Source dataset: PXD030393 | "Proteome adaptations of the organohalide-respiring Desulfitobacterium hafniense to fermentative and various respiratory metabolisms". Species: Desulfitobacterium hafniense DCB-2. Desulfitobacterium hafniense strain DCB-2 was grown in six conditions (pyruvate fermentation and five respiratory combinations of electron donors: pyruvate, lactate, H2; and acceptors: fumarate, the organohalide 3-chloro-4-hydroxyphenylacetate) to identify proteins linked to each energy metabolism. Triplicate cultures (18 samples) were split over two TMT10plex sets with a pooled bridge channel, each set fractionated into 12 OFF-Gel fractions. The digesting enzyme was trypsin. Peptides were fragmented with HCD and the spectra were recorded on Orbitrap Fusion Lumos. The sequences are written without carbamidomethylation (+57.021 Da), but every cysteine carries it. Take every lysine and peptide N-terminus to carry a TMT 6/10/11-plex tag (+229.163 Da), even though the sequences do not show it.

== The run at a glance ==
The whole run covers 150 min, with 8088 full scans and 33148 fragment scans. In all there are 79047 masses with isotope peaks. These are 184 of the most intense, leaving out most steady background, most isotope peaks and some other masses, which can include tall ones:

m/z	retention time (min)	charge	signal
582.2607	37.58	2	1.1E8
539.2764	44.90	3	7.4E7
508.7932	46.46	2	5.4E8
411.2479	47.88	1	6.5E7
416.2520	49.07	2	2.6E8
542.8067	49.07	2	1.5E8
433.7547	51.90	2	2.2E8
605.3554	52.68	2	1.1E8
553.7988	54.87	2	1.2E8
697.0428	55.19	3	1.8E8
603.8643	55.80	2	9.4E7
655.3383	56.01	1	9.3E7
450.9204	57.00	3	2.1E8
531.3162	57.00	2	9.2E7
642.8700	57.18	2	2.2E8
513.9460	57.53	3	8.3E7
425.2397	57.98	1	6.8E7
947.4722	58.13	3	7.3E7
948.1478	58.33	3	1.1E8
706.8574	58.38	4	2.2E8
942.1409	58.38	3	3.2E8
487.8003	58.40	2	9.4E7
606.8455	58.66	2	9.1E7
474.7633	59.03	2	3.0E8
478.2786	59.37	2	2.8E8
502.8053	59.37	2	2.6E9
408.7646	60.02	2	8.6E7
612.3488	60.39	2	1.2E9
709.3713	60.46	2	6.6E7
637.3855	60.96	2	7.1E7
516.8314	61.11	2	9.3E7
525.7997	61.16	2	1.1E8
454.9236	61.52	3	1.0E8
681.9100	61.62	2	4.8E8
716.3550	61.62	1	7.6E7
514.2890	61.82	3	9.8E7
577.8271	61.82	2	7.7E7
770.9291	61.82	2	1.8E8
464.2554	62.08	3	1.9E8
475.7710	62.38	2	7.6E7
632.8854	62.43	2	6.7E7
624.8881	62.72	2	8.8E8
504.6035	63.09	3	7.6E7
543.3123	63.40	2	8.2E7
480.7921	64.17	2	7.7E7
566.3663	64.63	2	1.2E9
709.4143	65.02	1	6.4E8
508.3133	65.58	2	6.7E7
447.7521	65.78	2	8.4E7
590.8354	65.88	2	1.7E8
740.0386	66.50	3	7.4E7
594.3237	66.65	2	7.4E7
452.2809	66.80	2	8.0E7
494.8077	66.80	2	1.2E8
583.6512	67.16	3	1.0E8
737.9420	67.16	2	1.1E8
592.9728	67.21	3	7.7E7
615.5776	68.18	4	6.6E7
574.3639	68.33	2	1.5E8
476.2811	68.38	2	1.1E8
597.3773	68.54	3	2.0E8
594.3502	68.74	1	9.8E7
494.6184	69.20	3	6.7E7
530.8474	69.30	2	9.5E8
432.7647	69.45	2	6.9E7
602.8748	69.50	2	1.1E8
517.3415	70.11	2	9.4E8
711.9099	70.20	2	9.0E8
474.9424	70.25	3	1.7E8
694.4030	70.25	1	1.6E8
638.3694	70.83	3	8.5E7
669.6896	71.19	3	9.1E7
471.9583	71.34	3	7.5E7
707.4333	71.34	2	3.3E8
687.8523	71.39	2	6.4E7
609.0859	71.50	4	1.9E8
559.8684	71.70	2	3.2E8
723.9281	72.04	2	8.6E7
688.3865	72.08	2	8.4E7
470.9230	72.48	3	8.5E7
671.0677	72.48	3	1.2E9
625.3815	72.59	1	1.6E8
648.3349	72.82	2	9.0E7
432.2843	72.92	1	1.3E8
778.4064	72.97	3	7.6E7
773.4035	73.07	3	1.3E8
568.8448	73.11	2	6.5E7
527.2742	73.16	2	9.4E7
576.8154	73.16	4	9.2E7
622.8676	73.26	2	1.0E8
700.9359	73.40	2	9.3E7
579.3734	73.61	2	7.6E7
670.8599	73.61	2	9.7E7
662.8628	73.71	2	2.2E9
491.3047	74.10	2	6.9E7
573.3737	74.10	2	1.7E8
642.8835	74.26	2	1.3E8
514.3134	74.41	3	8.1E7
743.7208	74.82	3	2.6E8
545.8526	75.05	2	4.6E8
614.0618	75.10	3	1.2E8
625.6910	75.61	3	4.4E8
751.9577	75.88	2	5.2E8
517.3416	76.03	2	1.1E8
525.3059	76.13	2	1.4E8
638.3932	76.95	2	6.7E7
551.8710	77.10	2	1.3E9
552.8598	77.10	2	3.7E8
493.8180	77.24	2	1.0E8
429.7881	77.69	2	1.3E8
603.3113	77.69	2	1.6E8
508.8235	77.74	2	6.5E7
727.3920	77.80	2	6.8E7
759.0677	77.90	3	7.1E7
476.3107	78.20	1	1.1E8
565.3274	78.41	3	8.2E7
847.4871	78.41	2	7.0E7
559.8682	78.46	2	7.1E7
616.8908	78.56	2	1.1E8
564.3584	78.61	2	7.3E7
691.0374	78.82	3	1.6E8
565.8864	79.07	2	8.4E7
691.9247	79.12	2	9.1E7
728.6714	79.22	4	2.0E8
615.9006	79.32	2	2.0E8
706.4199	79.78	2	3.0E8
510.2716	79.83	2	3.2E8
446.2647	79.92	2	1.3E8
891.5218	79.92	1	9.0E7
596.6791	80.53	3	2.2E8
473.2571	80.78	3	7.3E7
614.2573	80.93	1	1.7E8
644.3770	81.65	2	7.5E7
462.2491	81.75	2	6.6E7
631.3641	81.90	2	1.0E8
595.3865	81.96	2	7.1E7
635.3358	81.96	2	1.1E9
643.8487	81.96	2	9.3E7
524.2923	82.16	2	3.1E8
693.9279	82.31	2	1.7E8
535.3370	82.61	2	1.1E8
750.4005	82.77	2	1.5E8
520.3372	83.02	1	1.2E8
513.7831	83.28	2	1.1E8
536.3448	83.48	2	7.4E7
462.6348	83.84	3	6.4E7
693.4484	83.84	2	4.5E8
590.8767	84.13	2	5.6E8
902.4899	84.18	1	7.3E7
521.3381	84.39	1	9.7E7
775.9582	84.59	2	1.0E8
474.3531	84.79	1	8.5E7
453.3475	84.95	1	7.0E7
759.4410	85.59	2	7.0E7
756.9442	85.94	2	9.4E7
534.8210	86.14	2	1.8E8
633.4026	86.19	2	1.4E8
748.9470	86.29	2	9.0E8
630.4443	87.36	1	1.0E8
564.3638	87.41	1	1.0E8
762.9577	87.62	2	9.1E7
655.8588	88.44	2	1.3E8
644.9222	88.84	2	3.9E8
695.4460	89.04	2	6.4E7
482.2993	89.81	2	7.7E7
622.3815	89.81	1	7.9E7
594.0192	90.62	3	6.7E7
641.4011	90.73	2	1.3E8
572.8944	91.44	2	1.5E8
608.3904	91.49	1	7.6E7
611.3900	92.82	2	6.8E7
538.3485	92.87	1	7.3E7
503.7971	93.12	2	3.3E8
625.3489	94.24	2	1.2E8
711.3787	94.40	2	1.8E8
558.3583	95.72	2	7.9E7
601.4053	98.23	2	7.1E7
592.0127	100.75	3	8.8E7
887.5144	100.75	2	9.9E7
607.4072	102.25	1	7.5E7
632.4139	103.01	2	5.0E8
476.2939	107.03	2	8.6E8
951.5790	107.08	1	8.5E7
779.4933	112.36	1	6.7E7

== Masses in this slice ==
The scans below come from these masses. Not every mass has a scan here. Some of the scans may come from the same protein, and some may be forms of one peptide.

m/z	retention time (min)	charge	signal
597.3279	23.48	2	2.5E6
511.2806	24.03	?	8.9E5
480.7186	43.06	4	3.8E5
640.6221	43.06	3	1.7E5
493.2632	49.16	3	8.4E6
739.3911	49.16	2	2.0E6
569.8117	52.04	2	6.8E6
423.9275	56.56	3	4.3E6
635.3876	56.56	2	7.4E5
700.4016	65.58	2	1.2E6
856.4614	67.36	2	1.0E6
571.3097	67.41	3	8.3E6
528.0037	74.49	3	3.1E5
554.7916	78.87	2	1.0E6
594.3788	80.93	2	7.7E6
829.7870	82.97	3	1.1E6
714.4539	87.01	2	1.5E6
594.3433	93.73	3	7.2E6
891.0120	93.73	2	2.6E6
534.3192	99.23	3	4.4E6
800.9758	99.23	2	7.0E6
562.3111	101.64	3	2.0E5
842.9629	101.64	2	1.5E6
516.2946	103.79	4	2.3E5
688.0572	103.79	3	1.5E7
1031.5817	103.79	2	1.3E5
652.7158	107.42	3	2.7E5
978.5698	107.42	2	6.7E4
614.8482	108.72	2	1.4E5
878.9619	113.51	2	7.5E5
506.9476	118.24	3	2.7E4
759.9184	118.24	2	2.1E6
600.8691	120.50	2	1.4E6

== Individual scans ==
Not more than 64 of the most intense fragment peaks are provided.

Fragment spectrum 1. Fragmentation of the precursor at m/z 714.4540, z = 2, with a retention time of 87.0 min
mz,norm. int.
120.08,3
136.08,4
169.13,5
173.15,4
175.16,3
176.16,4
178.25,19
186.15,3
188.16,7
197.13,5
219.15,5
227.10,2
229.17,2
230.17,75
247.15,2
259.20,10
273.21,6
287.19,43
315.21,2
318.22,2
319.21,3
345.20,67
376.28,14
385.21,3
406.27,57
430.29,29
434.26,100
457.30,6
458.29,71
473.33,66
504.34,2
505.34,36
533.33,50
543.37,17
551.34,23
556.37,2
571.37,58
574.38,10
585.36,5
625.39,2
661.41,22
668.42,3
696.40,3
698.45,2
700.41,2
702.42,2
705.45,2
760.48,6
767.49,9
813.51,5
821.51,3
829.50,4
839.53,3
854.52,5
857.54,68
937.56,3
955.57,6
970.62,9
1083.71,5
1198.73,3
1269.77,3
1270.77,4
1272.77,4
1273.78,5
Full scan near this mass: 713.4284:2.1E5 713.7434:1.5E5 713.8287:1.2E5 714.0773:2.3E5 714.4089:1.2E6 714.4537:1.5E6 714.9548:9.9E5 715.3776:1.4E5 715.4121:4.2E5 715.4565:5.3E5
Peptide matches:
* DIIPVSTPK (prob. 0.99)
From: Chromosomal replication initiator protein DnaA (dnaA, B8FXW6)
Annotated peaks: 230.17 (cleaved tag) | 458.29 (b2) | 857.54 (y6) | 345.20 (b1) | 473.33 (y2) | 571.37 (b3) | 430.29 (a2) | 661.41 (y4) | 543.37 (a3) | 376.28 (y1) | 574.38 (y3) | 767.49 (b5) | 970.62 (y7) | 955.57 (b7) | 760.48 (y5) | 197.13 (internal-PV) | 854.52 (b6) | 169.13 (internal-PV-CO) | 1083.71 (y8) | 668.42 (b4) | 839.53 (y6-H2O) | 385.21 (internal-PVST) | 937.56 (b7-H2O) | 556.37 (y3-H2O) | 705.45 (precursor-H2O++)

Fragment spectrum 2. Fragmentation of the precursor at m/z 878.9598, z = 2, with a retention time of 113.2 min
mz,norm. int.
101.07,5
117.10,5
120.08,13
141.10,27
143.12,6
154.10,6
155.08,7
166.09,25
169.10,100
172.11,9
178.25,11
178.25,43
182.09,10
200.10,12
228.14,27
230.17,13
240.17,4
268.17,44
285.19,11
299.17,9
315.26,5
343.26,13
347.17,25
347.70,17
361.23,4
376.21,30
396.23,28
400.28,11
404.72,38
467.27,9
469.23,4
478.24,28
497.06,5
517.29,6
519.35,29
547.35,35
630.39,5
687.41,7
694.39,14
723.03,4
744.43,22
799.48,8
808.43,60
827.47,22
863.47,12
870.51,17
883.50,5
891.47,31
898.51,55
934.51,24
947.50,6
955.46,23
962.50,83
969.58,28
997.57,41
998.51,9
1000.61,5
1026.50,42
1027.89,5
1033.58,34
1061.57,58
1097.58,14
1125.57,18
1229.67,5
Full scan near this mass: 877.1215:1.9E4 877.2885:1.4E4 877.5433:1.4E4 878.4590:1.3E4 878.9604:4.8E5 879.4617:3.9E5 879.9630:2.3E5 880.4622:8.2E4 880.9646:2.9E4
Peptide matches: no confident match

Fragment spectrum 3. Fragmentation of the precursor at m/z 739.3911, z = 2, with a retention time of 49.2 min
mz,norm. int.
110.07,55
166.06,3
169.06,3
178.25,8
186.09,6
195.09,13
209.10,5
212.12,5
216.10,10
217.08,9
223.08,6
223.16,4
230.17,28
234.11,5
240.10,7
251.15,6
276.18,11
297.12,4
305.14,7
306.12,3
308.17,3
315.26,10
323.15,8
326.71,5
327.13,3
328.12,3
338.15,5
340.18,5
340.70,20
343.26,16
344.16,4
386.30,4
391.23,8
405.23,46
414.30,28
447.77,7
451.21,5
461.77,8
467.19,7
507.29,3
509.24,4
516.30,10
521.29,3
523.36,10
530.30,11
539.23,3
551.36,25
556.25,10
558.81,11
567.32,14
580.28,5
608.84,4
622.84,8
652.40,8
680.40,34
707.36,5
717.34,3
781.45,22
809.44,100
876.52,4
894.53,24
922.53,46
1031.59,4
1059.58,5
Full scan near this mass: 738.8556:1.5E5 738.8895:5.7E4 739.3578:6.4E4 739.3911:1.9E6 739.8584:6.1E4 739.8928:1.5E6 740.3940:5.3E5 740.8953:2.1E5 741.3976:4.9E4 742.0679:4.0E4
Peptide matches:
* IAHEEIHGQQS (prob. 0.99)
From: Aspartate 1-decarboxylase (panD, B8FZE1)
Annotated peaks: 809.44 (b5) | 110.07 (imm. H) | 405.23 (b5++) | 922.53 (b6) | 680.40 (b4) | 414.30 (b2) | 230.17 (cleaved tag) | 551.36 (b3) | 894.53 (a6) | 781.45 (a5) | 343.26 (b1) | 195.09 (internal-HG) | 530.30 (b7++) | 558.81 (b8++) | 216.10 (y2-H2O) | 315.26 (a1) | 556.25 (y5) | 523.36 (a3) | 217.08 (y2-NH3) | 323.15 (internal-HGQ) | 622.84 (b9++) | 652.40 (a4) | 461.77 (b6++) | 467.19 (internal-AHEE) | 186.09 (internal-GQ) | 251.15 (internal-IH) | 234.11 (y2) | 338.15 (internal-AHE) | 209.10 (internal-AH) | 1059.58 (b7) | 451.21 (internal-HGQQ) | 509.24 (internal-HEEI) | 223.16 (internal-IH-CO) | 344.16 (y3-H2O) | 1031.59 (a7) | 386.30 (a2) | 539.23 (y5-NH3) | 308.17 (internal-IHG) | 521.29 (b7-H2O++)

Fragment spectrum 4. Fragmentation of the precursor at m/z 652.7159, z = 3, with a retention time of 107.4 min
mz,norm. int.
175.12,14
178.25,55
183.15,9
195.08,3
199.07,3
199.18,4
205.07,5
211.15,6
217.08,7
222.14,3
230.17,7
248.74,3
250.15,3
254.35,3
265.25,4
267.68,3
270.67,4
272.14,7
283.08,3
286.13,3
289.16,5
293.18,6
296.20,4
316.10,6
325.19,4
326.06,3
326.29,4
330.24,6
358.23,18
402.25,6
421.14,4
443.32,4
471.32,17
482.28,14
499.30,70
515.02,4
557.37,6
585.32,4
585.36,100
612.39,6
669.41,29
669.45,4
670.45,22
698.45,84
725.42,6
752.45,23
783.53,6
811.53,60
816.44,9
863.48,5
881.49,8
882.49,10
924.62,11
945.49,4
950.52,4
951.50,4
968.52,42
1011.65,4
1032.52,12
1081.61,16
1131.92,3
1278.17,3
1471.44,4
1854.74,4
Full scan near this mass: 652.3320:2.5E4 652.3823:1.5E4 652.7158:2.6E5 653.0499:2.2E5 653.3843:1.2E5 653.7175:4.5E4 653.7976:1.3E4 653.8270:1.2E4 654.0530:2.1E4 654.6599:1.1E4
Peptide matches:
* QLNILISEM(ox)GLPLNR (prob. 0.99)
From: CO dehydrogenase/acetyl-CoA synthase delta subunit, TIM barrel (Dhaf_2793, B8FX98)
Annotated peaks: 585.36 (b3) | 698.45 (b4) | 499.30 (y4) | 811.53 (b5) | 968.52 (y9-CH4SO) | 669.41 (y6) | 752.45 (y7-CH4SO) | 670.45 (a4) | 358.23 (b1) | 471.32 (b2) | 1081.61 (y10-CH4SO) | 482.28 (y4-NH3) | 175.12 (y1) | 1032.52 (y9) | 924.62 (b6) | 183.15 (internal-LP-CO) | 816.44 (y7) | 881.49 (y8-CH4SO) | 230.17 (cleaved tag) | 272.14 (y2-NH3) | 217.08 (internal-SE) | 402.25 (y3) | 612.39 (y5) | 330.24 (a1) | 211.15 (internal-LP) | 783.53 (a5) | 557.37 (a3) | 205.07 (internal-M(ox)G) | 289.16 (y2) | 325.19 (internal-PLN) | 1011.65 (b7) | 443.32 (a2) | 421.14 (internal-SEM(ox)G) | 945.49 (y8) | 250.15 (y4++) | 199.07 (internal-SE-H2O)

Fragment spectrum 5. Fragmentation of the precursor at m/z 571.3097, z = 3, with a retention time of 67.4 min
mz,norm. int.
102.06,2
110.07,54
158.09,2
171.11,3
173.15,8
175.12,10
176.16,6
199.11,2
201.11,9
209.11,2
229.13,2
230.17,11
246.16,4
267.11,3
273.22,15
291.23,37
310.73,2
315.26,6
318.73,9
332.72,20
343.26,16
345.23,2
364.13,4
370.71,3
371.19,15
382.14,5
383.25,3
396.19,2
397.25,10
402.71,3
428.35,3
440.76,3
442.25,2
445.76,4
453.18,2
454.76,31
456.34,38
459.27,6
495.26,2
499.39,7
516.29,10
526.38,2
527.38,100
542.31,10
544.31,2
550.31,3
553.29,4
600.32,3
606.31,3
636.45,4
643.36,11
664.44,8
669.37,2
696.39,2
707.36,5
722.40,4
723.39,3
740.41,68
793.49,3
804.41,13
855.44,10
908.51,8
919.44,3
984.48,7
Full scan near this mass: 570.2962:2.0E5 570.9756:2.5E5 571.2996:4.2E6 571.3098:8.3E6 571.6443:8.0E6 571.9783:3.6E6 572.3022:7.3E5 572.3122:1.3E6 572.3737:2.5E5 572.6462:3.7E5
Peptide matches:
* LLAHEDPTM(ox)NVAR (prob. 0.99)
From: 4-phytase (Dhaf_0453, B8G1Z7)
Annotated peaks: 527.38 (b3) | 740.41 (y7-CH4SO) | 110.07 (imm. H) | 456.34 (b2) | 454.76 (b6++) | 332.72 (b4++) | 343.26 (b1) | 804.41 (y7) | 643.36 (y6-CH4SO) | 230.17 (cleaved tag) | 397.25 (b5++) | 175.12 (y1) | 542.31 (y5-CH4SO) | 855.44 (y8-CH4SO) | 664.44 (b4) | 908.51 (b6) | 984.48 (y9-CH4SO) | 499.39 (a3) | 459.27 (y4) | 315.26 (a1) | 382.14 (internal-HED) | 707.36 (y6) | 636.45 (a4) | 364.13 (internal-HED-H2O) | 445.76 (b6-H2O++) | 246.16 (y2) | 428.35 (a2) | 171.11 (internal-VA) | 402.71 (y7++) | 606.31 (y5) | 267.11 (internal-HE) | 919.44 (y8) | 793.49 (b5) | 370.71 (y7-CH4SO++) | 229.13 (y2-NH3) | 345.23 (y3) | 442.25 (y4-NH3) | 209.11 (internal-AH) | 102.06 (imm. E) | 158.09 (y1-NH3) | 453.18 (internal-AHED) | 199.11 (internal-PT)

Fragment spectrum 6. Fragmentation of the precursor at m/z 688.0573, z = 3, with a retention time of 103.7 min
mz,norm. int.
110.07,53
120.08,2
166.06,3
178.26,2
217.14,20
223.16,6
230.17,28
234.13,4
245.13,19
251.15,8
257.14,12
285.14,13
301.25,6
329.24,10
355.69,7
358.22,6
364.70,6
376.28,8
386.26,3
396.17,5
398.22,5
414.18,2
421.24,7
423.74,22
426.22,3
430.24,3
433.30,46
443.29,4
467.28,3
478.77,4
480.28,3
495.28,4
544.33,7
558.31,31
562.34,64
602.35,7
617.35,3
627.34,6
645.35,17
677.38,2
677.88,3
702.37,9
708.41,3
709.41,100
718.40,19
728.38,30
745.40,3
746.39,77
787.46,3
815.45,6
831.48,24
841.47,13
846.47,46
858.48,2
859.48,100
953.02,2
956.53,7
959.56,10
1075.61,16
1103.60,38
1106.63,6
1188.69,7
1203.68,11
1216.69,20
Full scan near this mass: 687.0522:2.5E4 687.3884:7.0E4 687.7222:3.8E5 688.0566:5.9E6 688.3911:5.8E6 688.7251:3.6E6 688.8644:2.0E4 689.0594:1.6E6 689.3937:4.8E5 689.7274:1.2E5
Peptide matches:
* VGGDSTLPFLHFEGK (prob. 0.99)
From: CO dehydrogenase/acetyl-CoA synthase delta subunit, TIM barrel (Dhaf_2793, B8FX98)
Annotated peaks: 709.41 (y4) | 859.48 (b7) | 746.39 (b6) | 562.34 (y3) | 110.07 (imm. H) | 846.47 (y5) | 433.30 (y2) | 1103.60 (b9) | 558.31 (b4) | 728.38 (b6-H2O) | 230.17 (cleaved tag) | 831.48 (a7) | 423.74 (y5++) | 217.14 (internal-PF-CO) | 1216.69 (b10) | 245.13 (internal-PF) | 718.40 (a6) | 645.35 (b5) | 1075.61 (a9) | 841.47 (b7-H2O) | 285.14 (internal-HF) | 257.14 (internal-HF-CO) | 1203.68 (y8) | 959.56 (y6) | 329.24 (b1) | 251.15 (internal-LH) | 376.28 (y1) | 956.53 (b8) | 1188.69 (a10) | 544.33 (y3-H2O) | 602.35 (y8++) | 627.34 (b5-H2O) | 1106.63 (y7) | 301.25 (a1) | 358.22 (internal-LPF) | 223.16 (internal-LH-CO) | 396.17 (internal-HFE-H2O) | 398.22 (internal-FLH) | 443.29 (b3) | 495.28 (internal-PFLH) | 386.26 (b2) | 677.88 (b11++ M+1) | 617.35 (a5) | 480.28 (y6++) | 677.38 (b11++) | 120.08 (imm. F) | 414.18 (internal-HFE)

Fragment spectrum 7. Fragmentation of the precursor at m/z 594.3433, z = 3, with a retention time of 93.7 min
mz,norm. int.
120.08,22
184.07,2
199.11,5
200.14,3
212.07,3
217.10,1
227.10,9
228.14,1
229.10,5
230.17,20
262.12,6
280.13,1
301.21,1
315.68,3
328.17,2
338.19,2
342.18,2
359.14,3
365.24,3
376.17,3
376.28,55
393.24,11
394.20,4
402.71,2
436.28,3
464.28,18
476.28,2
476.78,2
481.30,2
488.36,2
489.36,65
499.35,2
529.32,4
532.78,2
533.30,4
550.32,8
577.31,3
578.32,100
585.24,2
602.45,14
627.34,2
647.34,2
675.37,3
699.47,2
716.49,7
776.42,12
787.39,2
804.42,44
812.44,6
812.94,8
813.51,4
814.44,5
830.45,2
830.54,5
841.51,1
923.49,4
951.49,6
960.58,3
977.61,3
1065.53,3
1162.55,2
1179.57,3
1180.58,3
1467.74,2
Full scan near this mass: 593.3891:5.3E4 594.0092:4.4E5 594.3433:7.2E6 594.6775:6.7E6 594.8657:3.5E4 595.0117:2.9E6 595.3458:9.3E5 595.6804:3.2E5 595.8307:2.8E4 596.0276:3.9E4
Peptide matches:
* YANPEFNNLIK (prob. 0.99)
From: 4-phytase (Dhaf_0453, B8G1Z7)
Annotated peaks: 578.32 (b3) | 489.36 (y2) | 376.28 (y1) | 804.42 (b5) | 120.08 (imm. F) | 230.17 (cleaved tag) | 464.28 (b2) | 602.45 (y3) | 776.42 (a5) | 393.24 (b1) | 227.10 (internal-PE) | 550.32 (a3) | 716.49 (y4) | 951.49 (b6) | 262.12 (internal-FN) | 199.11 (internal-PE-CO) | 830.54 (y5) | 229.10 (internal-NN) | 813.51 (y5-NH3) | 923.49 (a6) | 1065.53 (b7) | 365.24 (a1) | 1180.58 (b8 M+1) | 960.58 (y6-NH3) | 436.28 (a2) | 1179.57 (b8) | 675.37 (b4) | 200.14 (internal-NL-CO) | 376.17 (internal-FNN) | 977.61 (y6) | 342.18 (internal-NNL) | 699.47 (y4-NH3) | 1162.55 (b8-NH3) | 787.39 (b5-NH3) | 228.14 (internal-NL)

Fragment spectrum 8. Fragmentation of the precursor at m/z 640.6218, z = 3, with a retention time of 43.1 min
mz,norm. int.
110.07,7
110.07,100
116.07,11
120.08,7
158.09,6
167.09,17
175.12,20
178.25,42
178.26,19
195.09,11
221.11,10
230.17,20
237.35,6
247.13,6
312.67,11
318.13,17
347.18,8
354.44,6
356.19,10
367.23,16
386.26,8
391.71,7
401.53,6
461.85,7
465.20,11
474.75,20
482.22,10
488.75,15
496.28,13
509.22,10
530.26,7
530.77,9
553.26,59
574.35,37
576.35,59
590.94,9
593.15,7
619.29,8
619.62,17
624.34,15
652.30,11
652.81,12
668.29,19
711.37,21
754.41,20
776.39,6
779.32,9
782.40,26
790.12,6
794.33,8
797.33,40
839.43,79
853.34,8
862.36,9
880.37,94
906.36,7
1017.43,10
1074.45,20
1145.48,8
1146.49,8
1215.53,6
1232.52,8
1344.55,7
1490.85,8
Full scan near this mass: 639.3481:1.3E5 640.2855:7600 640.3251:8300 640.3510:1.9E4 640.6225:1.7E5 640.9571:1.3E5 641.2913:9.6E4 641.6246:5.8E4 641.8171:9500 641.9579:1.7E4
Peptide matches:
* HEQSAGHM(ox)EDAFCR (prob. 0.99)
From: Sulfoacetaldehyde acetyltransferase (Dhaf_4634, B8FXN4)
Annotated peaks: 110.07 (imm. H) | 880.37 (y7-CH4SO) | 839.43 (b6) | 553.26 (y4) | 797.33 (y6) | 782.40 (b5) | 711.37 (b4) | 1074.45 (y9-CH4SO) | 230.17 (cleaved tag) | 175.12 (y1) | 754.41 (a5) | 668.29 (y5) | 167.09 (internal-GH-CO) | 318.13 (y2-NH3) | 619.62 (precursor-CH4SO+++ M+1) | 367.23 (b1) | 624.34 (b3) | 488.75 (b7++) | 496.28 (b2) | 312.67 (b3++) | 465.20 (y3-NH3) | 195.09 (internal-GH) | 482.22 (y3) | 1017.43 (y8-CH4SO) | 356.19 (b4++) | 779.32 (y6-H2O) | 1146.49 (y10-CH4SO M+1) | 1145.48 (y10-CH4SO) | 1232.52 (y11-CH4SO) | 347.18 (b4-H2O++) | 619.29 (precursor-CH4SO+++) | 120.08 (imm. F) | 391.71 (b5++) | 158.09 (y1-NH3)

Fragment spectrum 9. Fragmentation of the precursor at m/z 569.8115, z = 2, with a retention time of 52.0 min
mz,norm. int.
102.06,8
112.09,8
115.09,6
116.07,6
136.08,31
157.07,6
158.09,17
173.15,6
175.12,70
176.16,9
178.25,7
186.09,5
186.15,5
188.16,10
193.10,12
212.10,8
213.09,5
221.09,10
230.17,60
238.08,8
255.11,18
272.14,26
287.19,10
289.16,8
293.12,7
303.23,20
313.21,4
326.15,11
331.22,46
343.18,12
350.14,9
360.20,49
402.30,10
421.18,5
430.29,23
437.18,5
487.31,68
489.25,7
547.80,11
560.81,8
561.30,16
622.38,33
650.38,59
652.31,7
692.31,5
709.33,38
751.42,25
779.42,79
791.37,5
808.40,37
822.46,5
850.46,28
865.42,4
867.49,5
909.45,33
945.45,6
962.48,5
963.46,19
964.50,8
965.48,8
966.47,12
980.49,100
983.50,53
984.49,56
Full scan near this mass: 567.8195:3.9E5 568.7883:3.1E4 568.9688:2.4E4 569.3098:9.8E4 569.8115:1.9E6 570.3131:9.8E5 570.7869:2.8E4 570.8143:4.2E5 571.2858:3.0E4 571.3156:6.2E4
Peptide matches:
* TVGYEANR (prob. 0.99)
From: CO dehydrogenase/acetyl-CoA synthase delta subunit, TIM barrel (Dhaf_2793, B8FX98)
Annotated peaks: 779.42 (b5) | 175.12 (y1) | 487.31 (b3) | 230.17 (cleaved tag) | 650.38 (b4) | 360.20 (y3) | 331.22 (b1) | 709.33 (y6) | 808.40 (y7) | 622.38 (a4) | 136.08 (imm. Y) | 850.46 (b6) | 272.14 (y2-NH3) | 751.42 (a5) | 430.29 (b2) | 303.23 (a1) | 158.09 (y1-NH3) | 561.30 (precursor-NH3++) | 343.18 (y3-NH3) | 193.10 (internal-GY-CO) | 402.30 (a2) | 221.09 (internal-GY) | 350.14 (internal-GYE) | 289.16 (y2) | 560.81 (precursor-H2O++) | 102.06 (imm. E) | 112.09 (imm. R-NH3) | 964.50 (b7) | 652.31 (y5) | 489.25 (y4) | 293.12 (internal-YE) | 692.31 (y6-NH3) | 421.18 (internal-GYEA) | 186.09 (internal-AN) | 822.46 (a6) | 791.37 (y7-NH3)

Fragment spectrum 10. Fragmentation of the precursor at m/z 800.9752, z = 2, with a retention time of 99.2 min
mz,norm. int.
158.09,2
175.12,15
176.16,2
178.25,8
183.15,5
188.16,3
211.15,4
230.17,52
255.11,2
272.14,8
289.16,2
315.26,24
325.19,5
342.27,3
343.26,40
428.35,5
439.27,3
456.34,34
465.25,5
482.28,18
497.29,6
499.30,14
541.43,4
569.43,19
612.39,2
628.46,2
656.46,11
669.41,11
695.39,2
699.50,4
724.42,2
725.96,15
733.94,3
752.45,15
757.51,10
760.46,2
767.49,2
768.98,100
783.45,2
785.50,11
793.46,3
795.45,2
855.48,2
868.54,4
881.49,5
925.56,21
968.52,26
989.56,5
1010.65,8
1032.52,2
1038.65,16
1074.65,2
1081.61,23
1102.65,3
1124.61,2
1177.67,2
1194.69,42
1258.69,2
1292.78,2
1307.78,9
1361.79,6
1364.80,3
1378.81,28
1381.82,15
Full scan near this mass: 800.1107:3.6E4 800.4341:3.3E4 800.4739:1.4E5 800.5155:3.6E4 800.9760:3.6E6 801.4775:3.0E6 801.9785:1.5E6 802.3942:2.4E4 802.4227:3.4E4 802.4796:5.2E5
Compared with scan 4, this peptide measures about 355.19 Da lighter. Recurring here: scan 4's y1, y2, y4, y5, y6 and y9. Moved by the same mass: scan 4's b4 to 343.26 (b1 here), b5 to 456.34 (b2 here), b6 to 569.43 (b3 here), b7 to 656.46 (b4 here).
Peptide matches:
* ILISEM(ox)GLPLNR (prob. 0.99)
From: CO dehydrogenase/acetyl-CoA synthase delta subunit, TIM barrel (Dhaf_2793, B8FX98)
Annotated peaks: 768.98 (precursor-CH4SO++) | 230.17 (cleaved tag) | 1194.69 (y11-CH4SO) | 343.26 (b1) | 456.34 (b2) | 968.52 (y9-CH4SO) | 315.26 (a1) | 1081.61 (y10-CH4SO) | 925.56 (b7-CH4SO) | 569.43 (b3) | 482.28 (y4-NH3) | 1038.65 (b8-CH4SO) | 752.45 (y7-CH4SO) | 175.12 (y1) | 499.30 (y4) | 669.41 (y6) | 656.46 (b4) | 785.50 (b5) | 757.51 (a5) | 272.14 (y2-NH3) | 881.49 (y8-CH4SO) | 325.19 (internal-PLN) | 428.35 (a2) | 989.56 (b7) | 868.54 (b6-CH4SO) | 541.43 (a3) | 1102.65 (b8) | 767.49 (b5-H2O) | 289.16 (y2) | 1258.69 (y11) | 628.46 (a4) | 1032.52 (y9) | 1074.65 (a8) | 612.39 (y5) | 158.09 (y1-NH3)

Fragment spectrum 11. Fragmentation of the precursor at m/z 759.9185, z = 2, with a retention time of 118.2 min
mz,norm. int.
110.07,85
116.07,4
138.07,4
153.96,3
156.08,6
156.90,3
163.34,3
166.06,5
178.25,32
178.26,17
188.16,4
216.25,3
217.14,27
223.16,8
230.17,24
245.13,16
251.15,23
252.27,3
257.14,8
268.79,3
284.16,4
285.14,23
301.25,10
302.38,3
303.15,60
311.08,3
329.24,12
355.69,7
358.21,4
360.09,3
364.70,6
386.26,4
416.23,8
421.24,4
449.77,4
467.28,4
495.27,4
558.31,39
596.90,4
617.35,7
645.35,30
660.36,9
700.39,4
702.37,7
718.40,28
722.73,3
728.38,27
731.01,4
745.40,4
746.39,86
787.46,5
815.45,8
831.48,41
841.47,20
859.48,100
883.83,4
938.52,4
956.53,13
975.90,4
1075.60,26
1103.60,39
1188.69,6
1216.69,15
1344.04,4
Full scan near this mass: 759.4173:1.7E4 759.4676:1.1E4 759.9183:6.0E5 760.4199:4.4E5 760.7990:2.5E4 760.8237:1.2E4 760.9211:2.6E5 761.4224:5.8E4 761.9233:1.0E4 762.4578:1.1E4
Compared with scan 6, this peptide measures about 543.33 Da lighter. Recurring here: scan 6's b2, b4, b5, b6, b7, b8, b9 and b10. Shifted by that mass: that scan's y5 to 303.15 (y2 here), y6 to 416.23 (y3 here), y8 to 660.36 (y5 here).
Peptide matches:
* VGGDSTLPFLHF (prob. 0.99)
From: CO dehydrogenase/acetyl-CoA synthase delta subunit, TIM barrel (Dhaf_2793, B8FX98)
Annotated peaks: 859.48 (b7) | 746.39 (b6) | 110.07 (imm. H) | 303.15 (y2) | 831.48 (a7) | 558.31 (b4) | 1103.60 (b9) | 645.35 (b5) | 718.40 (a6) | 217.14 (internal-PF-CO) | 728.38 (b6-H2O) | 1075.60 (a9) | 230.17 (cleaved tag) | 285.14 (y2-H2O) | 251.15 (internal-LH) | 841.47 (b7-H2O) | 245.13 (internal-PF) | 1216.69 (b10) | 956.53 (b8) | 329.24 (b1) | 301.25 (a1) | 660.36 (y5) | 223.16 (internal-LH-CO) | 416.23 (y3) | 617.35 (a5) | 1188.69 (a10) | 495.27 (internal-PFLH) | 358.21 (internal-LPF) | 386.26 (b2) | 938.52 (b8-H2O)

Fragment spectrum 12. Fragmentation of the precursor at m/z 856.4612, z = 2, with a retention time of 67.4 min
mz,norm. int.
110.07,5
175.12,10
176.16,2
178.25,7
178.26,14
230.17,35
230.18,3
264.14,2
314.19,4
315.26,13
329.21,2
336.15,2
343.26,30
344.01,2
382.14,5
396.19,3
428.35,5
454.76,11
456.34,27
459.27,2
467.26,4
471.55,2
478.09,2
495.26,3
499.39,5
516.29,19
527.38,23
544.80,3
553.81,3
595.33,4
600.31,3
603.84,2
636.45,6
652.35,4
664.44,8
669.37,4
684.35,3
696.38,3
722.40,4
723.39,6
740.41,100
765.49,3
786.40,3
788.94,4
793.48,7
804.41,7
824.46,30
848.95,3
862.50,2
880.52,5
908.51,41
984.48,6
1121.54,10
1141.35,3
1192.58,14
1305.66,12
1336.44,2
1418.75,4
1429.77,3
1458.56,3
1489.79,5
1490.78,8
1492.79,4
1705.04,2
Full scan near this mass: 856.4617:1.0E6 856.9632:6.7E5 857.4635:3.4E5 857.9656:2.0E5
The same neutral mass as scan 5, at another charge and at about the same time. Shared peaks include that scan's b3, b4, b5, b6, b6++, y1, y4 and y7.
Peptide matches:
* LLAHEDPTM(ox)NVAR (prob. 0.98)
From: 4-phytase (Dhaf_0453, B8G1Z7)
Annotated peaks: 740.41 (y7-CH4SO) | 908.51 (b6) | 230.17 (cleaved tag) | 824.46 (precursor-CH4SO++) | 343.26 (b1) | 456.34 (b2) | 527.38 (b3) | 1192.58 (y11-CH4SO) | 315.26 (a1) | 1305.66 (y12-CH4SO) | 454.76 (b6++) | 1121.54 (y10-CH4SO) | 175.12 (y1) | 664.44 (b4) | 804.41 (y7) | 793.48 (b5) | 984.48 (y9-CH4SO) | 636.45 (a4) | 880.52 (a6) | 110.07 (imm. H) | 382.14 (internal-HED) | 428.35 (a2) | 499.39 (a3) | 553.81 (b8++) | 786.40 (y7-H2O) | 544.80 (b8-H2O++) | 765.49 (a5) | 684.35 (b10++) | 459.27 (y4)

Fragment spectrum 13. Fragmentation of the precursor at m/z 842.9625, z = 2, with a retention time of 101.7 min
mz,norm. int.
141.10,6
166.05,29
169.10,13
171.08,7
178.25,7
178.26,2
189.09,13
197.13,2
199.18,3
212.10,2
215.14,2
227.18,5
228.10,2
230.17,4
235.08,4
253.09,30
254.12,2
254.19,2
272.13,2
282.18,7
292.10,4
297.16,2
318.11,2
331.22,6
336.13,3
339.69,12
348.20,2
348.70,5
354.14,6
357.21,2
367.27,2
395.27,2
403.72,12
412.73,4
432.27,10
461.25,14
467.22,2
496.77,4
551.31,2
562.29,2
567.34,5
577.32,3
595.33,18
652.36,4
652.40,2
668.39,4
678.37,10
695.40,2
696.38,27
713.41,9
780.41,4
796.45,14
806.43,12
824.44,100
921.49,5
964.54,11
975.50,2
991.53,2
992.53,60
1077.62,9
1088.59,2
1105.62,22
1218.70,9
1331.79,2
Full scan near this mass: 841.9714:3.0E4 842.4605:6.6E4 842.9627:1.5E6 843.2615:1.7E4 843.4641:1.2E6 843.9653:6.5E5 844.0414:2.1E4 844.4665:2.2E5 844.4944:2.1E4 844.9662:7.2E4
Peptide matches:
* TTYTQPAILLTSM(ox) (prob. 0.99)
From: Malonyl CoA-acyl carrier protein transacylase (Dhaf_3818, B8FRS4)
Annotated peaks: 824.44 (b5) | 992.53 (b7) | 253.09 (y2) | 166.05 (y1) | 696.38 (b4) | 1105.62 (b8) | 595.33 (b3) | 796.45 (a5) | 169.10 (internal-PA) | 189.09 (y2-CH4SO) | 806.43 (b5-H2O) | 964.54 (a7) | 432.27 (b2) | 678.37 (b4-H2O) | 1077.62 (a8) | 1218.70 (b9) | 282.18 (internal-PAI) | 141.10 (internal-PA-CO) | 354.14 (y3) | 331.22 (b1) | 227.18 (internal-IL) | 921.49 (b6) | 567.34 (a3) | 230.17 (cleaved tag) | 668.39 (a4) | 235.08 (y2-H2O) | 199.18 (internal-IL-CO) | 336.13 (y3-H2O) | 577.32 (b3-H2O) | 215.14 (internal-LT) | 395.27 (internal-PAIL) | 975.50 (b7-NH3) | 467.22 (y4) | 1088.59 (b8-NH3) | 197.13 (internal-LT-H2O) | 1331.79 (b10) | 562.29 (y5-H2O) | 297.16 (internal-QPA)

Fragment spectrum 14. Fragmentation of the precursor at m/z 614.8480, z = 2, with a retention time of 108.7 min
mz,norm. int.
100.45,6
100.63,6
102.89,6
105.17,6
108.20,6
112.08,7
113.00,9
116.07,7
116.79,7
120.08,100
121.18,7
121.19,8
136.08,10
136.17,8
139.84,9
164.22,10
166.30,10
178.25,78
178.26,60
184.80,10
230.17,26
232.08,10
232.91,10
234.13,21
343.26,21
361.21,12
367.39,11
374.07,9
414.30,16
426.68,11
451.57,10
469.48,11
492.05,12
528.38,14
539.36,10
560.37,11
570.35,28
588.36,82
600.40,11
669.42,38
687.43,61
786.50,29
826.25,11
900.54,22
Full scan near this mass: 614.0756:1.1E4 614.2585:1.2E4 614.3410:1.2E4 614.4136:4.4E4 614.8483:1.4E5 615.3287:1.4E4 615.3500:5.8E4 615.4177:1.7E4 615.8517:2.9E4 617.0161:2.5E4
Peptide matches:
* LASSVVNFY (prob. 0.99)
From: Stage 0 sporulation protein A homolog (Dhaf_0410, B8G1V4)
Annotated peaks: 120.08 (imm. F) | 588.36 (b4) | 687.43 (b5) | 669.42 (b5-H2O) | 786.50 (b6) | 570.35 (b4-H2O) | 230.17 (cleaved tag) | 900.54 (b7) | 343.26 (b1) | 414.30 (b2) | 560.37 (a4) | 136.08 (imm. Y)

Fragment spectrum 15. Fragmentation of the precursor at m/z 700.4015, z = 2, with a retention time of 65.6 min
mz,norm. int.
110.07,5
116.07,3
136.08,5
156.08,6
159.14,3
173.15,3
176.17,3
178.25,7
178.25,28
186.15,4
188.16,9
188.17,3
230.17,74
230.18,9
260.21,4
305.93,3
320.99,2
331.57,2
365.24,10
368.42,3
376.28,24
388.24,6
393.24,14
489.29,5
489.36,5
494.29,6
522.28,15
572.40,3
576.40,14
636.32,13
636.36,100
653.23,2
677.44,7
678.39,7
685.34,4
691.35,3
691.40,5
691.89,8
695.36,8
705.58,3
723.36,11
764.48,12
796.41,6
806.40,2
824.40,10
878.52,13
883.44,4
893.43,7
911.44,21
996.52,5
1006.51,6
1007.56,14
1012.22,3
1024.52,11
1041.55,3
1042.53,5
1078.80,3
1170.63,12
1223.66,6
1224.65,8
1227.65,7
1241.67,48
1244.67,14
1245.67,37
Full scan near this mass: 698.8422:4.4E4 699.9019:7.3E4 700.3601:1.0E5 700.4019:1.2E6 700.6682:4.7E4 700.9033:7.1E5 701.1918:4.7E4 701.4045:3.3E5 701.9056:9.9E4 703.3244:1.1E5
Peptide matches:
* YENSTSLK (prob. 0.99)
From: Extracellular solute-binding protein family 3 (Dhaf_2296, B8FT93)
Annotated peaks: 230.17 (cleaved tag) | 376.28 (y1) | 911.44 (b6) | 522.28 (b2) | 576.40 (y3) | 393.24 (b1) | 1007.56 (y7) | 878.52 (y6) | 636.32 (b3) | 764.48 (y5) | 723.36 (b4) | 1024.52 (b7) | 365.24 (a1) | 824.40 (b5) | 691.89 (precursor-NH3++) | 695.36 (a4) | 893.43 (b6-H2O) | 677.44 (y4) | 494.29 (a2) | 796.41 (a5) | 1006.51 (b7-H2O) | 136.08 (imm. Y) | 489.36 (y2) | 691.40 (precursor-H2O++) | 883.44 (a6) | 806.40 (b5-H2O)

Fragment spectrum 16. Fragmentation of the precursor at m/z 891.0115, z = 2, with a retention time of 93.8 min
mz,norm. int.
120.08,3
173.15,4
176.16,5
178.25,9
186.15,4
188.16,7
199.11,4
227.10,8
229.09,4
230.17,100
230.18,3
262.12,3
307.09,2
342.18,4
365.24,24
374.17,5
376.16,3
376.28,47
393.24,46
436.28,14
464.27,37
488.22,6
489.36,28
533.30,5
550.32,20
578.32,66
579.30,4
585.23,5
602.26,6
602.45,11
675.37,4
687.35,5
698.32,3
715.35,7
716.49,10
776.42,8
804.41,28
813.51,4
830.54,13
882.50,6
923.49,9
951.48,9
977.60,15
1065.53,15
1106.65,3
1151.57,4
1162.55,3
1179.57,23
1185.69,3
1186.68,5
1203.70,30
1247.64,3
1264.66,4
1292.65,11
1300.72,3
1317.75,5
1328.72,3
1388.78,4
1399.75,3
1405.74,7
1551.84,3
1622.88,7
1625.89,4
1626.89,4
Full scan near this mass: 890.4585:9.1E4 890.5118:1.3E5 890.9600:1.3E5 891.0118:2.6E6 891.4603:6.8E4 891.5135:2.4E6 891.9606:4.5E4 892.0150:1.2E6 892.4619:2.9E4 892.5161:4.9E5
Same neutral mass as scan 7, in a different charge state and at about the same time. The peaks in common include scan 7's b7, b8, y1, y2, y3, y4, y5 and y6.
Peptide matches:
* YANPEFNNLIK (prob. 0.99)
From: 4-phytase (Dhaf_0453, B8G1Z7)
Annotated peaks: 230.17 (cleaved tag) | 578.32 (b3) | 376.28 (y1) | 393.24 (b1) | 464.27 (b2) | 1203.70 (y8) | 489.36 (y2) | 804.41 (b5) | 365.24 (a1) | 1179.57 (b8) | 550.32 (a3) | 977.60 (y6) | 1065.53 (b7) | 436.28 (a2) | 830.54 (y5) | 602.45 (y3) | 1292.65 (b9) | 716.49 (y4) | 923.49 (a6) | 951.48 (b6) | 776.42 (a5) | 227.10 (internal-PE) | 715.35 (internal-PEFNNL) | 1405.74 (b10) | 602.26 (internal-PEFNN) | 882.50 (precursor-NH3++) | 488.22 (internal-NPEF) | 1186.68 (y8-NH3) | 374.17 (internal-PEF) | 1317.75 (y9) | 675.37 (b4) | 1264.66 (a9) | 1388.78 (y10) | 342.18 (internal-NNL) | 1151.57 (a8) | 229.09 (internal-NN) | 199.11 (internal-PE-CO) | 813.51 (y5-NH3) | 1106.65 (y7) | 120.08 (imm. F) | 376.16 (internal-FNN) | 1185.69 (y8-H2O) | 1300.72 (y9-NH3) | 262.12 (internal-FN) | 1162.55 (b8-NH3)

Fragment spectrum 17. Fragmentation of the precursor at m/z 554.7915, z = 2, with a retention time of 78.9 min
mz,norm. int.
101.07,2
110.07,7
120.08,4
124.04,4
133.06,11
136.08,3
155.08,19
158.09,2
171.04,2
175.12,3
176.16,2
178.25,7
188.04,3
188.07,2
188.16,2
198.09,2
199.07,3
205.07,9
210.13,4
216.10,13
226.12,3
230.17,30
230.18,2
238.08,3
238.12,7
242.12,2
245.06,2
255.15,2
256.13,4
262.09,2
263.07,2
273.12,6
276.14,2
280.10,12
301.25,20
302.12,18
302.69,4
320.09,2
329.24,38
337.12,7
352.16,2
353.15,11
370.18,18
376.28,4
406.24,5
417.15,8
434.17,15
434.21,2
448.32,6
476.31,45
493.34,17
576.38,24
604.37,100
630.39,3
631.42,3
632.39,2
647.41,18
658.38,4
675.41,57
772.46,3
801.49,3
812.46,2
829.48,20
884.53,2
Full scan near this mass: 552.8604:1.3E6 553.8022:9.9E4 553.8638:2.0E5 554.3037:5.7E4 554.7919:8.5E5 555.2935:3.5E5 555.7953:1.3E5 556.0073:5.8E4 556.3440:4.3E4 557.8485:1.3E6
Peptide matches:
* VFQAPGM(ox)N (prob. 0.99)
From: 4-phytase (Dhaf_0453, B8G1Z7)
Annotated peaks: 604.37 (b3) | 675.41 (b4) | 476.31 (b2) | 329.24 (b1) | 230.17 (cleaved tag) | 576.38 (a3) | 829.48 (b6) | 301.25 (a1) | 155.08 (internal-PG) | 302.12 (internal-PGM(ox)) | 370.18 (y4-CH4SO) | 647.41 (a4) | 434.17 (y4) | 216.10 (y2-CH4SO) | 280.10 (y2) | 133.06 (y1) | 205.07 (internal-GM(ox)) | 417.15 (y4-NH3) | 337.12 (y3) | 273.12 (y3-CH4SO) | 448.32 (a2) | 658.38 (b4-NH3) | 120.08 (imm. F) | 226.12 (internal-APG) | 801.49 (a6) | 772.46 (b5) | 263.07 (y2-NH3) | 320.09 (y3-NH3) | 812.46 (b6-NH3) | 101.07 (imm. Q) | 276.14 (internal-FQ) | 262.09 (y2-H2O)

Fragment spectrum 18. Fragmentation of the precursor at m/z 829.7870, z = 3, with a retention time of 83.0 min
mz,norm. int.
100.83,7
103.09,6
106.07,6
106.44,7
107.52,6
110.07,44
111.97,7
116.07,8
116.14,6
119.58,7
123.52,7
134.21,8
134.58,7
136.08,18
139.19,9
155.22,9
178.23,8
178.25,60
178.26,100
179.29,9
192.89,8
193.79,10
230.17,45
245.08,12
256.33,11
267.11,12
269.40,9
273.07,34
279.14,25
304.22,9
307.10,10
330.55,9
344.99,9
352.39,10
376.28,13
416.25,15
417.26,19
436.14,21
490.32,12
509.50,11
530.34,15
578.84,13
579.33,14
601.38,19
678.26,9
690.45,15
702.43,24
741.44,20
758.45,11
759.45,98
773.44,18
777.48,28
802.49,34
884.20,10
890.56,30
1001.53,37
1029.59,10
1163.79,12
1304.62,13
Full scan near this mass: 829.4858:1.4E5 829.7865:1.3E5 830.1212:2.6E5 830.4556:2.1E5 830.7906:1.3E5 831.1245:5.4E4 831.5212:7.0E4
Peptide matches:
* FLVTSIHETTQPGDNQNK (prob. 0.90)
From: Chromosomal replication initiator protein DnaA (dnaA, B8FXW6)
Annotated peaks: 230.17 (cleaved tag) | 110.07 (imm. H) | 1001.53 (y7) | 890.56 (b6) | 777.48 (b5) | 690.45 (b4) | 376.28 (y1) | 578.84 (b8++) | 490.32 (b2)

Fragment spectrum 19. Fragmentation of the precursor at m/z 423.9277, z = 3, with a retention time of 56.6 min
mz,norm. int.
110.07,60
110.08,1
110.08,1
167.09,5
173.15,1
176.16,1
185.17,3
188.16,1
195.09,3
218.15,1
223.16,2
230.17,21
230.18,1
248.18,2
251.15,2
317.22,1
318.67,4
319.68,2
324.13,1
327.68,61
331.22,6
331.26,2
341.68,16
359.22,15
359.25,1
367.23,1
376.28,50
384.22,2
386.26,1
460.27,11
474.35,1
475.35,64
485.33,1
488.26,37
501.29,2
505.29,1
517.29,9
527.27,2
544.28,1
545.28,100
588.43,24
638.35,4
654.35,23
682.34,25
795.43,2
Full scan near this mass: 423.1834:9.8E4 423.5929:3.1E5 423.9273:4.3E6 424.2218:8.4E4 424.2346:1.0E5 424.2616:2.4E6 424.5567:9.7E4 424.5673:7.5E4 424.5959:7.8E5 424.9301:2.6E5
Peptide matches:
* EEGHLVK (prob. 0.99)
From: Stage 0 sporulation protein A homolog (Dhaf_4841, B8FZ84)
Annotated peaks: 545.28 (b3) | 475.35 (y2) | 110.07 (imm. H) | 376.28 (y1) | 488.26 (b2) | 682.34 (b4) | 588.43 (y3) | 654.35 (a4) | 230.17 (cleaved tag) | 341.68 (b4++) | 359.22 (b1) | 460.27 (a2) | 517.29 (a3) | 331.22 (a1) | 167.09 (internal-GH-CO) | 195.09 (internal-GH) | 223.16 (internal-HL-CO) | 795.43 (b5) | 527.27 (b3-H2O) | 251.15 (internal-HL) | 324.13 (internal-EGH) | 359.25 (y1-NH3)

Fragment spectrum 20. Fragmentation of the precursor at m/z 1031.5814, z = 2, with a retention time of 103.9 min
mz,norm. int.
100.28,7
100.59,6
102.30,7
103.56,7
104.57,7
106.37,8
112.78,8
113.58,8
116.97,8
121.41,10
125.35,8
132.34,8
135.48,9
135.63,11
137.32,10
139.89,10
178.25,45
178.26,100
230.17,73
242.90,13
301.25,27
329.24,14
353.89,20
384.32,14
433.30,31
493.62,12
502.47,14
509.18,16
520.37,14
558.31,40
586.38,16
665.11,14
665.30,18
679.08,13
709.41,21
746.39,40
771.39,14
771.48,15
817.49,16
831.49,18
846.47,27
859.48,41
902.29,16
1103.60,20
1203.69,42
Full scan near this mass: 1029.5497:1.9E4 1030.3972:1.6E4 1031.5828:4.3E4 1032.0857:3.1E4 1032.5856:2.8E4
The same neutral mass as scan 6, at another charge and at about the same time. Shared peaks include that scan's b4, b6, b7, b9, y2, y4, y5 and y8.
Peptide matches:
* VGGDSTLPFLHFEGK (prob. 0.99)
From: CO dehydrogenase/acetyl-CoA synthase delta subunit, TIM barrel (Dhaf_2793, B8FX98)
Annotated peaks: 230.17 (cleaved tag) | 1203.69 (y8) | 859.48 (b7) | 558.31 (b4) | 746.39 (b6) | 433.30 (y2) | 846.47 (y5) | 301.25 (a1) | 709.41 (y4) | 1103.60 (b9) | 831.49 (a7) | 771.39 (internal-PFLHFE) | 329.24 (b1)

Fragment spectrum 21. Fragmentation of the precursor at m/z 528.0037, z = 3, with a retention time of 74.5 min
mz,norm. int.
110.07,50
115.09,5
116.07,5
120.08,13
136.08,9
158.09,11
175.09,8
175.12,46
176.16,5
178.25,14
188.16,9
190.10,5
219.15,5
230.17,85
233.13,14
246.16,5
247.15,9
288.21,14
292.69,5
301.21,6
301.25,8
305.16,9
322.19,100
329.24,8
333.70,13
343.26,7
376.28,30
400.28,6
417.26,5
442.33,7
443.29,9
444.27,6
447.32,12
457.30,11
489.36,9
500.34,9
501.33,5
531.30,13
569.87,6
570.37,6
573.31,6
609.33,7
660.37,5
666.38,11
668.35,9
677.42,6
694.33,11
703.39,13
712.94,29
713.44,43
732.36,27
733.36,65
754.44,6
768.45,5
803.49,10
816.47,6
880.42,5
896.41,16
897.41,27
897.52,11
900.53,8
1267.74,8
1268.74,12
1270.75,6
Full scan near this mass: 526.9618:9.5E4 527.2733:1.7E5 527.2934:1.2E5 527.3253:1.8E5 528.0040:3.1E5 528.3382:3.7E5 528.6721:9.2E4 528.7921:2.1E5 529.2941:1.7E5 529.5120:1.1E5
Peptide matches:
* VDEIYKK (prob. 0.80)
From: Periplasmic binding protein (Dhaf_0343, B8G1N7), if the peptide is right
Annotated peaks: 230.17 (cleaved tag) | 376.28 (y1) | 136.08 (imm. Y) | 301.25 (a1) | 329.24 (b1) | 570.37 (y5++ M+1) | 444.27 (b2) | 569.87 (y5++) | 573.31 (b3)

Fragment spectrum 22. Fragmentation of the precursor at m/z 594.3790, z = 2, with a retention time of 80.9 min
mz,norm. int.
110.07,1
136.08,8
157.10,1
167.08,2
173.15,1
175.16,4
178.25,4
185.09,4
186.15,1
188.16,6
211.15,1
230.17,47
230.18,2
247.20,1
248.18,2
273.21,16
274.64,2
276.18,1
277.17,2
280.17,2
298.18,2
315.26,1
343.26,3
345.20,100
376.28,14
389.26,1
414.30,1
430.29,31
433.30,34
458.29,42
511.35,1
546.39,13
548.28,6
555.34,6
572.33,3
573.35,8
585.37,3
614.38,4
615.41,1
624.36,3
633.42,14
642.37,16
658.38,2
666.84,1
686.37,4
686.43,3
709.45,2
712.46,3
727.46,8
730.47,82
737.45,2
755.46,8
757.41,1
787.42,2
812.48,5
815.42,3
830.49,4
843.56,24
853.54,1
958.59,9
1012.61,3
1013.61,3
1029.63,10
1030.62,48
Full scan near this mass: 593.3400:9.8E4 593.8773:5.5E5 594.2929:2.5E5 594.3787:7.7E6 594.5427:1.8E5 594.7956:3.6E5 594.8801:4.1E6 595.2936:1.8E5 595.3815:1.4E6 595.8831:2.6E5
Peptide matches:
* DLPSIGK (prob. 0.99)
From: Periplasmic binding protein (Dhaf_0343, B8G1N7)
Annotated peaks: 345.20 (b1) | 730.47 (y5) | 230.17 (cleaved tag) | 458.29 (b2) | 433.30 (y2) | 430.29 (a2) | 843.56 (y6) | 642.37 (b4) | 633.42 (y4) | 376.28 (y1) | 546.39 (y3) | 727.46 (a5) | 755.46 (b5) | 555.34 (b3) | 812.48 (b6) | 614.38 (a4) | 185.09 (internal-PS) | 585.37 (precursor-H2O++) | 712.46 (y5-H2O) | 624.36 (b4-H2O) | 737.45 (b5-H2O) | 298.18 (internal-LPS) | 280.17 (internal-LPS-H2O) | 167.08 (internal-PS-H2O) | 157.10 (internal-PS-CO) | 615.41 (y4-H2O) | 211.15 (internal-LP)

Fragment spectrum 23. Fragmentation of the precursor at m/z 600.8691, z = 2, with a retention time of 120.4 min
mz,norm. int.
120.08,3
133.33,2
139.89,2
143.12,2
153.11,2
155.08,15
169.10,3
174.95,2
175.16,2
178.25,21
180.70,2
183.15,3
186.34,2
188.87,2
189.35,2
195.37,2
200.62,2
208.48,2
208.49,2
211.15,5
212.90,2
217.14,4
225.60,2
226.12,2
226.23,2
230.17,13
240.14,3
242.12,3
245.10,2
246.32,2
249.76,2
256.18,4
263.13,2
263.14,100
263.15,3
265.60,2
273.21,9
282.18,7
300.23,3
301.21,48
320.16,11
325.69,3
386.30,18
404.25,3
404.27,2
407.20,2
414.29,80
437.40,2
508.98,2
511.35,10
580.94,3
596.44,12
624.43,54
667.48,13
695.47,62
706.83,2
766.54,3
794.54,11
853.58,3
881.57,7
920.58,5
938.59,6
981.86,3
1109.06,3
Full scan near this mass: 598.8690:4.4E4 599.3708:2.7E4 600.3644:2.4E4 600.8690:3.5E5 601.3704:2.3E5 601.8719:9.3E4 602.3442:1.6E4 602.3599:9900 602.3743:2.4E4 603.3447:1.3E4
Peptide matches:
* ALPLAVSGPF (prob. 0.99)
From: Malonyl CoA-acyl carrier protein transacylase (Dhaf_3818, B8FRS4)
Annotated peaks: 263.14 (y2) | 414.29 (b2) | 695.47 (b5) | 624.43 (b4) | 301.21 (b1) | 386.30 (a2) | 155.08 (internal-GP) | 230.17 (cleaved tag) | 667.48 (a5) | 596.44 (a4) | 794.54 (b6) | 320.16 (y3) | 511.35 (b3) | 273.21 (a1) | 881.57 (b7) | 282.18 (internal-PLA) | 938.59 (b8) | 920.58 (b8-H2O) | 211.15 (internal-LP) | 183.15 (internal-LP-CO) | 242.12 (internal-SGP) | 120.08 (imm. F) | 766.54 (a6) | 853.58 (a7) | 407.20 (y4)

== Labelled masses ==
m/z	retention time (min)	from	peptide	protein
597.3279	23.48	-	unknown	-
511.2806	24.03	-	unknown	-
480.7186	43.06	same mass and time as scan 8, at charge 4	HEQSAGHM(ox)EDAFCR	Sulfoacetaldehyde acetyltransferase (B8FXN4)
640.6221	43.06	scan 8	HEQSAGHM(ox)EDAFCR	Sulfoacetaldehyde acetyltransferase (B8FXN4)
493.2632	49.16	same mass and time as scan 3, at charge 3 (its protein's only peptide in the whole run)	IAHEEIHGQQS	panD (rests on one peptide)
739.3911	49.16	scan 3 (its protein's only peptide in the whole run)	IAHEEIHGQQS	panD (rests on one peptide)
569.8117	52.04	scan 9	TVGYEANR	CO dehydrogenase/acetyl-CoA synthase delta subunit, TIM barrel (B8FX98)
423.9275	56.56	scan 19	EEGHLVK	Stage 0 sporulation protein A homolog (B8FZ84)
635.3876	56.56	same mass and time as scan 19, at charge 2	EEGHLVK	Stage 0 sporulation protein A homolog (B8FZ84)
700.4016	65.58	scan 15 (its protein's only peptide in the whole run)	YENSTSLK	Extracellular solute-binding protein family 3 (B8FT93) (rests on one peptide)
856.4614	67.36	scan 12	LLAHEDPTM(ox)NVAR	4-phytase (B8G1Z7)
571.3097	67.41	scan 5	LLAHEDPTM(ox)NVAR	4-phytase (B8G1Z7)
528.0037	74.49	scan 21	VDEIYKK (uncertain)	Periplasmic binding protein (B8G1N7), if the peptide is right
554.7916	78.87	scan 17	VFQAPGM(ox)N	4-phytase (B8G1Z7)
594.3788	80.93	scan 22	DLPSIGK	Periplasmic binding protein (B8G1N7)
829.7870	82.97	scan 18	FLVTSIHETTQPGDNQNK	dnaA
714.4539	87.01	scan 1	DIIPVSTPK	dnaA
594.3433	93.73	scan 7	YANPEFNNLIK	4-phytase (B8G1Z7)
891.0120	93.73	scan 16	YANPEFNNLIK	4-phytase (B8G1Z7)
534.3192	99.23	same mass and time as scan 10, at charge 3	ILISEM(ox)GLPLNR	CO dehydrogenase/acetyl-CoA synthase delta subunit, TIM barrel (B8FX98)
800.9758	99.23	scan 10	ILISEM(ox)GLPLNR	CO dehydrogenase/acetyl-CoA synthase delta subunit, TIM barrel (B8FX98)
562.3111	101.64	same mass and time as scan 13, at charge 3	TTYTQPAILLTSM(ox)	Malonyl CoA-acyl carrier protein transacylase (B8FRS4)
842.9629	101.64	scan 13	TTYTQPAILLTSM(ox)	Malonyl CoA-acyl carrier protein transacylase (B8FRS4)
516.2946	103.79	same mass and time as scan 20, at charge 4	VGGDSTLPFLHFEGK	CO dehydrogenase/acetyl-CoA synthase delta subunit, TIM barrel (B8FX98)
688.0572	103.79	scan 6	VGGDSTLPFLHFEGK	CO dehydrogenase/acetyl-CoA synthase delta subunit, TIM barrel (B8FX98)
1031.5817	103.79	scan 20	VGGDSTLPFLHFEGK	CO dehydrogenase/acetyl-CoA synthase delta subunit, TIM barrel (B8FX98)
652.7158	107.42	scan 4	QLNILISEM(ox)GLPLNR	CO dehydrogenase/acetyl-CoA synthase delta subunit, TIM barrel (B8FX98)
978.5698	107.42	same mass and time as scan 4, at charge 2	QLNILISEM(ox)GLPLNR	CO dehydrogenase/acetyl-CoA synthase delta subunit, TIM barrel (B8FX98)
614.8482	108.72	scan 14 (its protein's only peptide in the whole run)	LASSVVNFY	Stage 0 sporulation protein A homolog (B8G1V4) (rests on one peptide)
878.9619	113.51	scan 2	unknown	-
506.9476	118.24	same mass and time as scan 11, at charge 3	VGGDSTLPFLHF	CO dehydrogenase/acetyl-CoA synthase delta subunit, TIM barrel (B8FX98)
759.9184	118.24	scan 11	VGGDSTLPFLHF	CO dehydrogenase/acetyl-CoA synthase delta subunit, TIM barrel (B8FX98)
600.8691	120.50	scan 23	ALPLAVSGPF	Malonyl CoA-acyl carrier protein transacylase (B8FRS4)

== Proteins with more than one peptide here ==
- Scans 1 and 18: 2 peptides of Chromosomal replication initiator protein DnaA (dnaA, B8FXW6). These scans cover residues 80-97 and 345-353 of its 449 residues.
- Scans 4, 6, 9, 10, 11 and 20: 5 peptides of CO dehydrogenase/acetyl-CoA synthase delta subunit, TIM barrel (Dhaf_2793, B8FX98). These scans cover residues 35-49, 196-210 and 252-259 of its 322 residues.
- Scans 5, 7, 12, 16 and 17: 3 peptides of 4-phytase (Dhaf_0453, B8G1Z7). These scans cover residues 280-287 and 440-463 of its 526 residues.
- Scans 13 and 23: 2 peptides of Malonyl CoA-acyl carrier protein transacylase (Dhaf_3818, B8FRS4). These scans cover residues 58-70 and 191-200 of its 313 residues.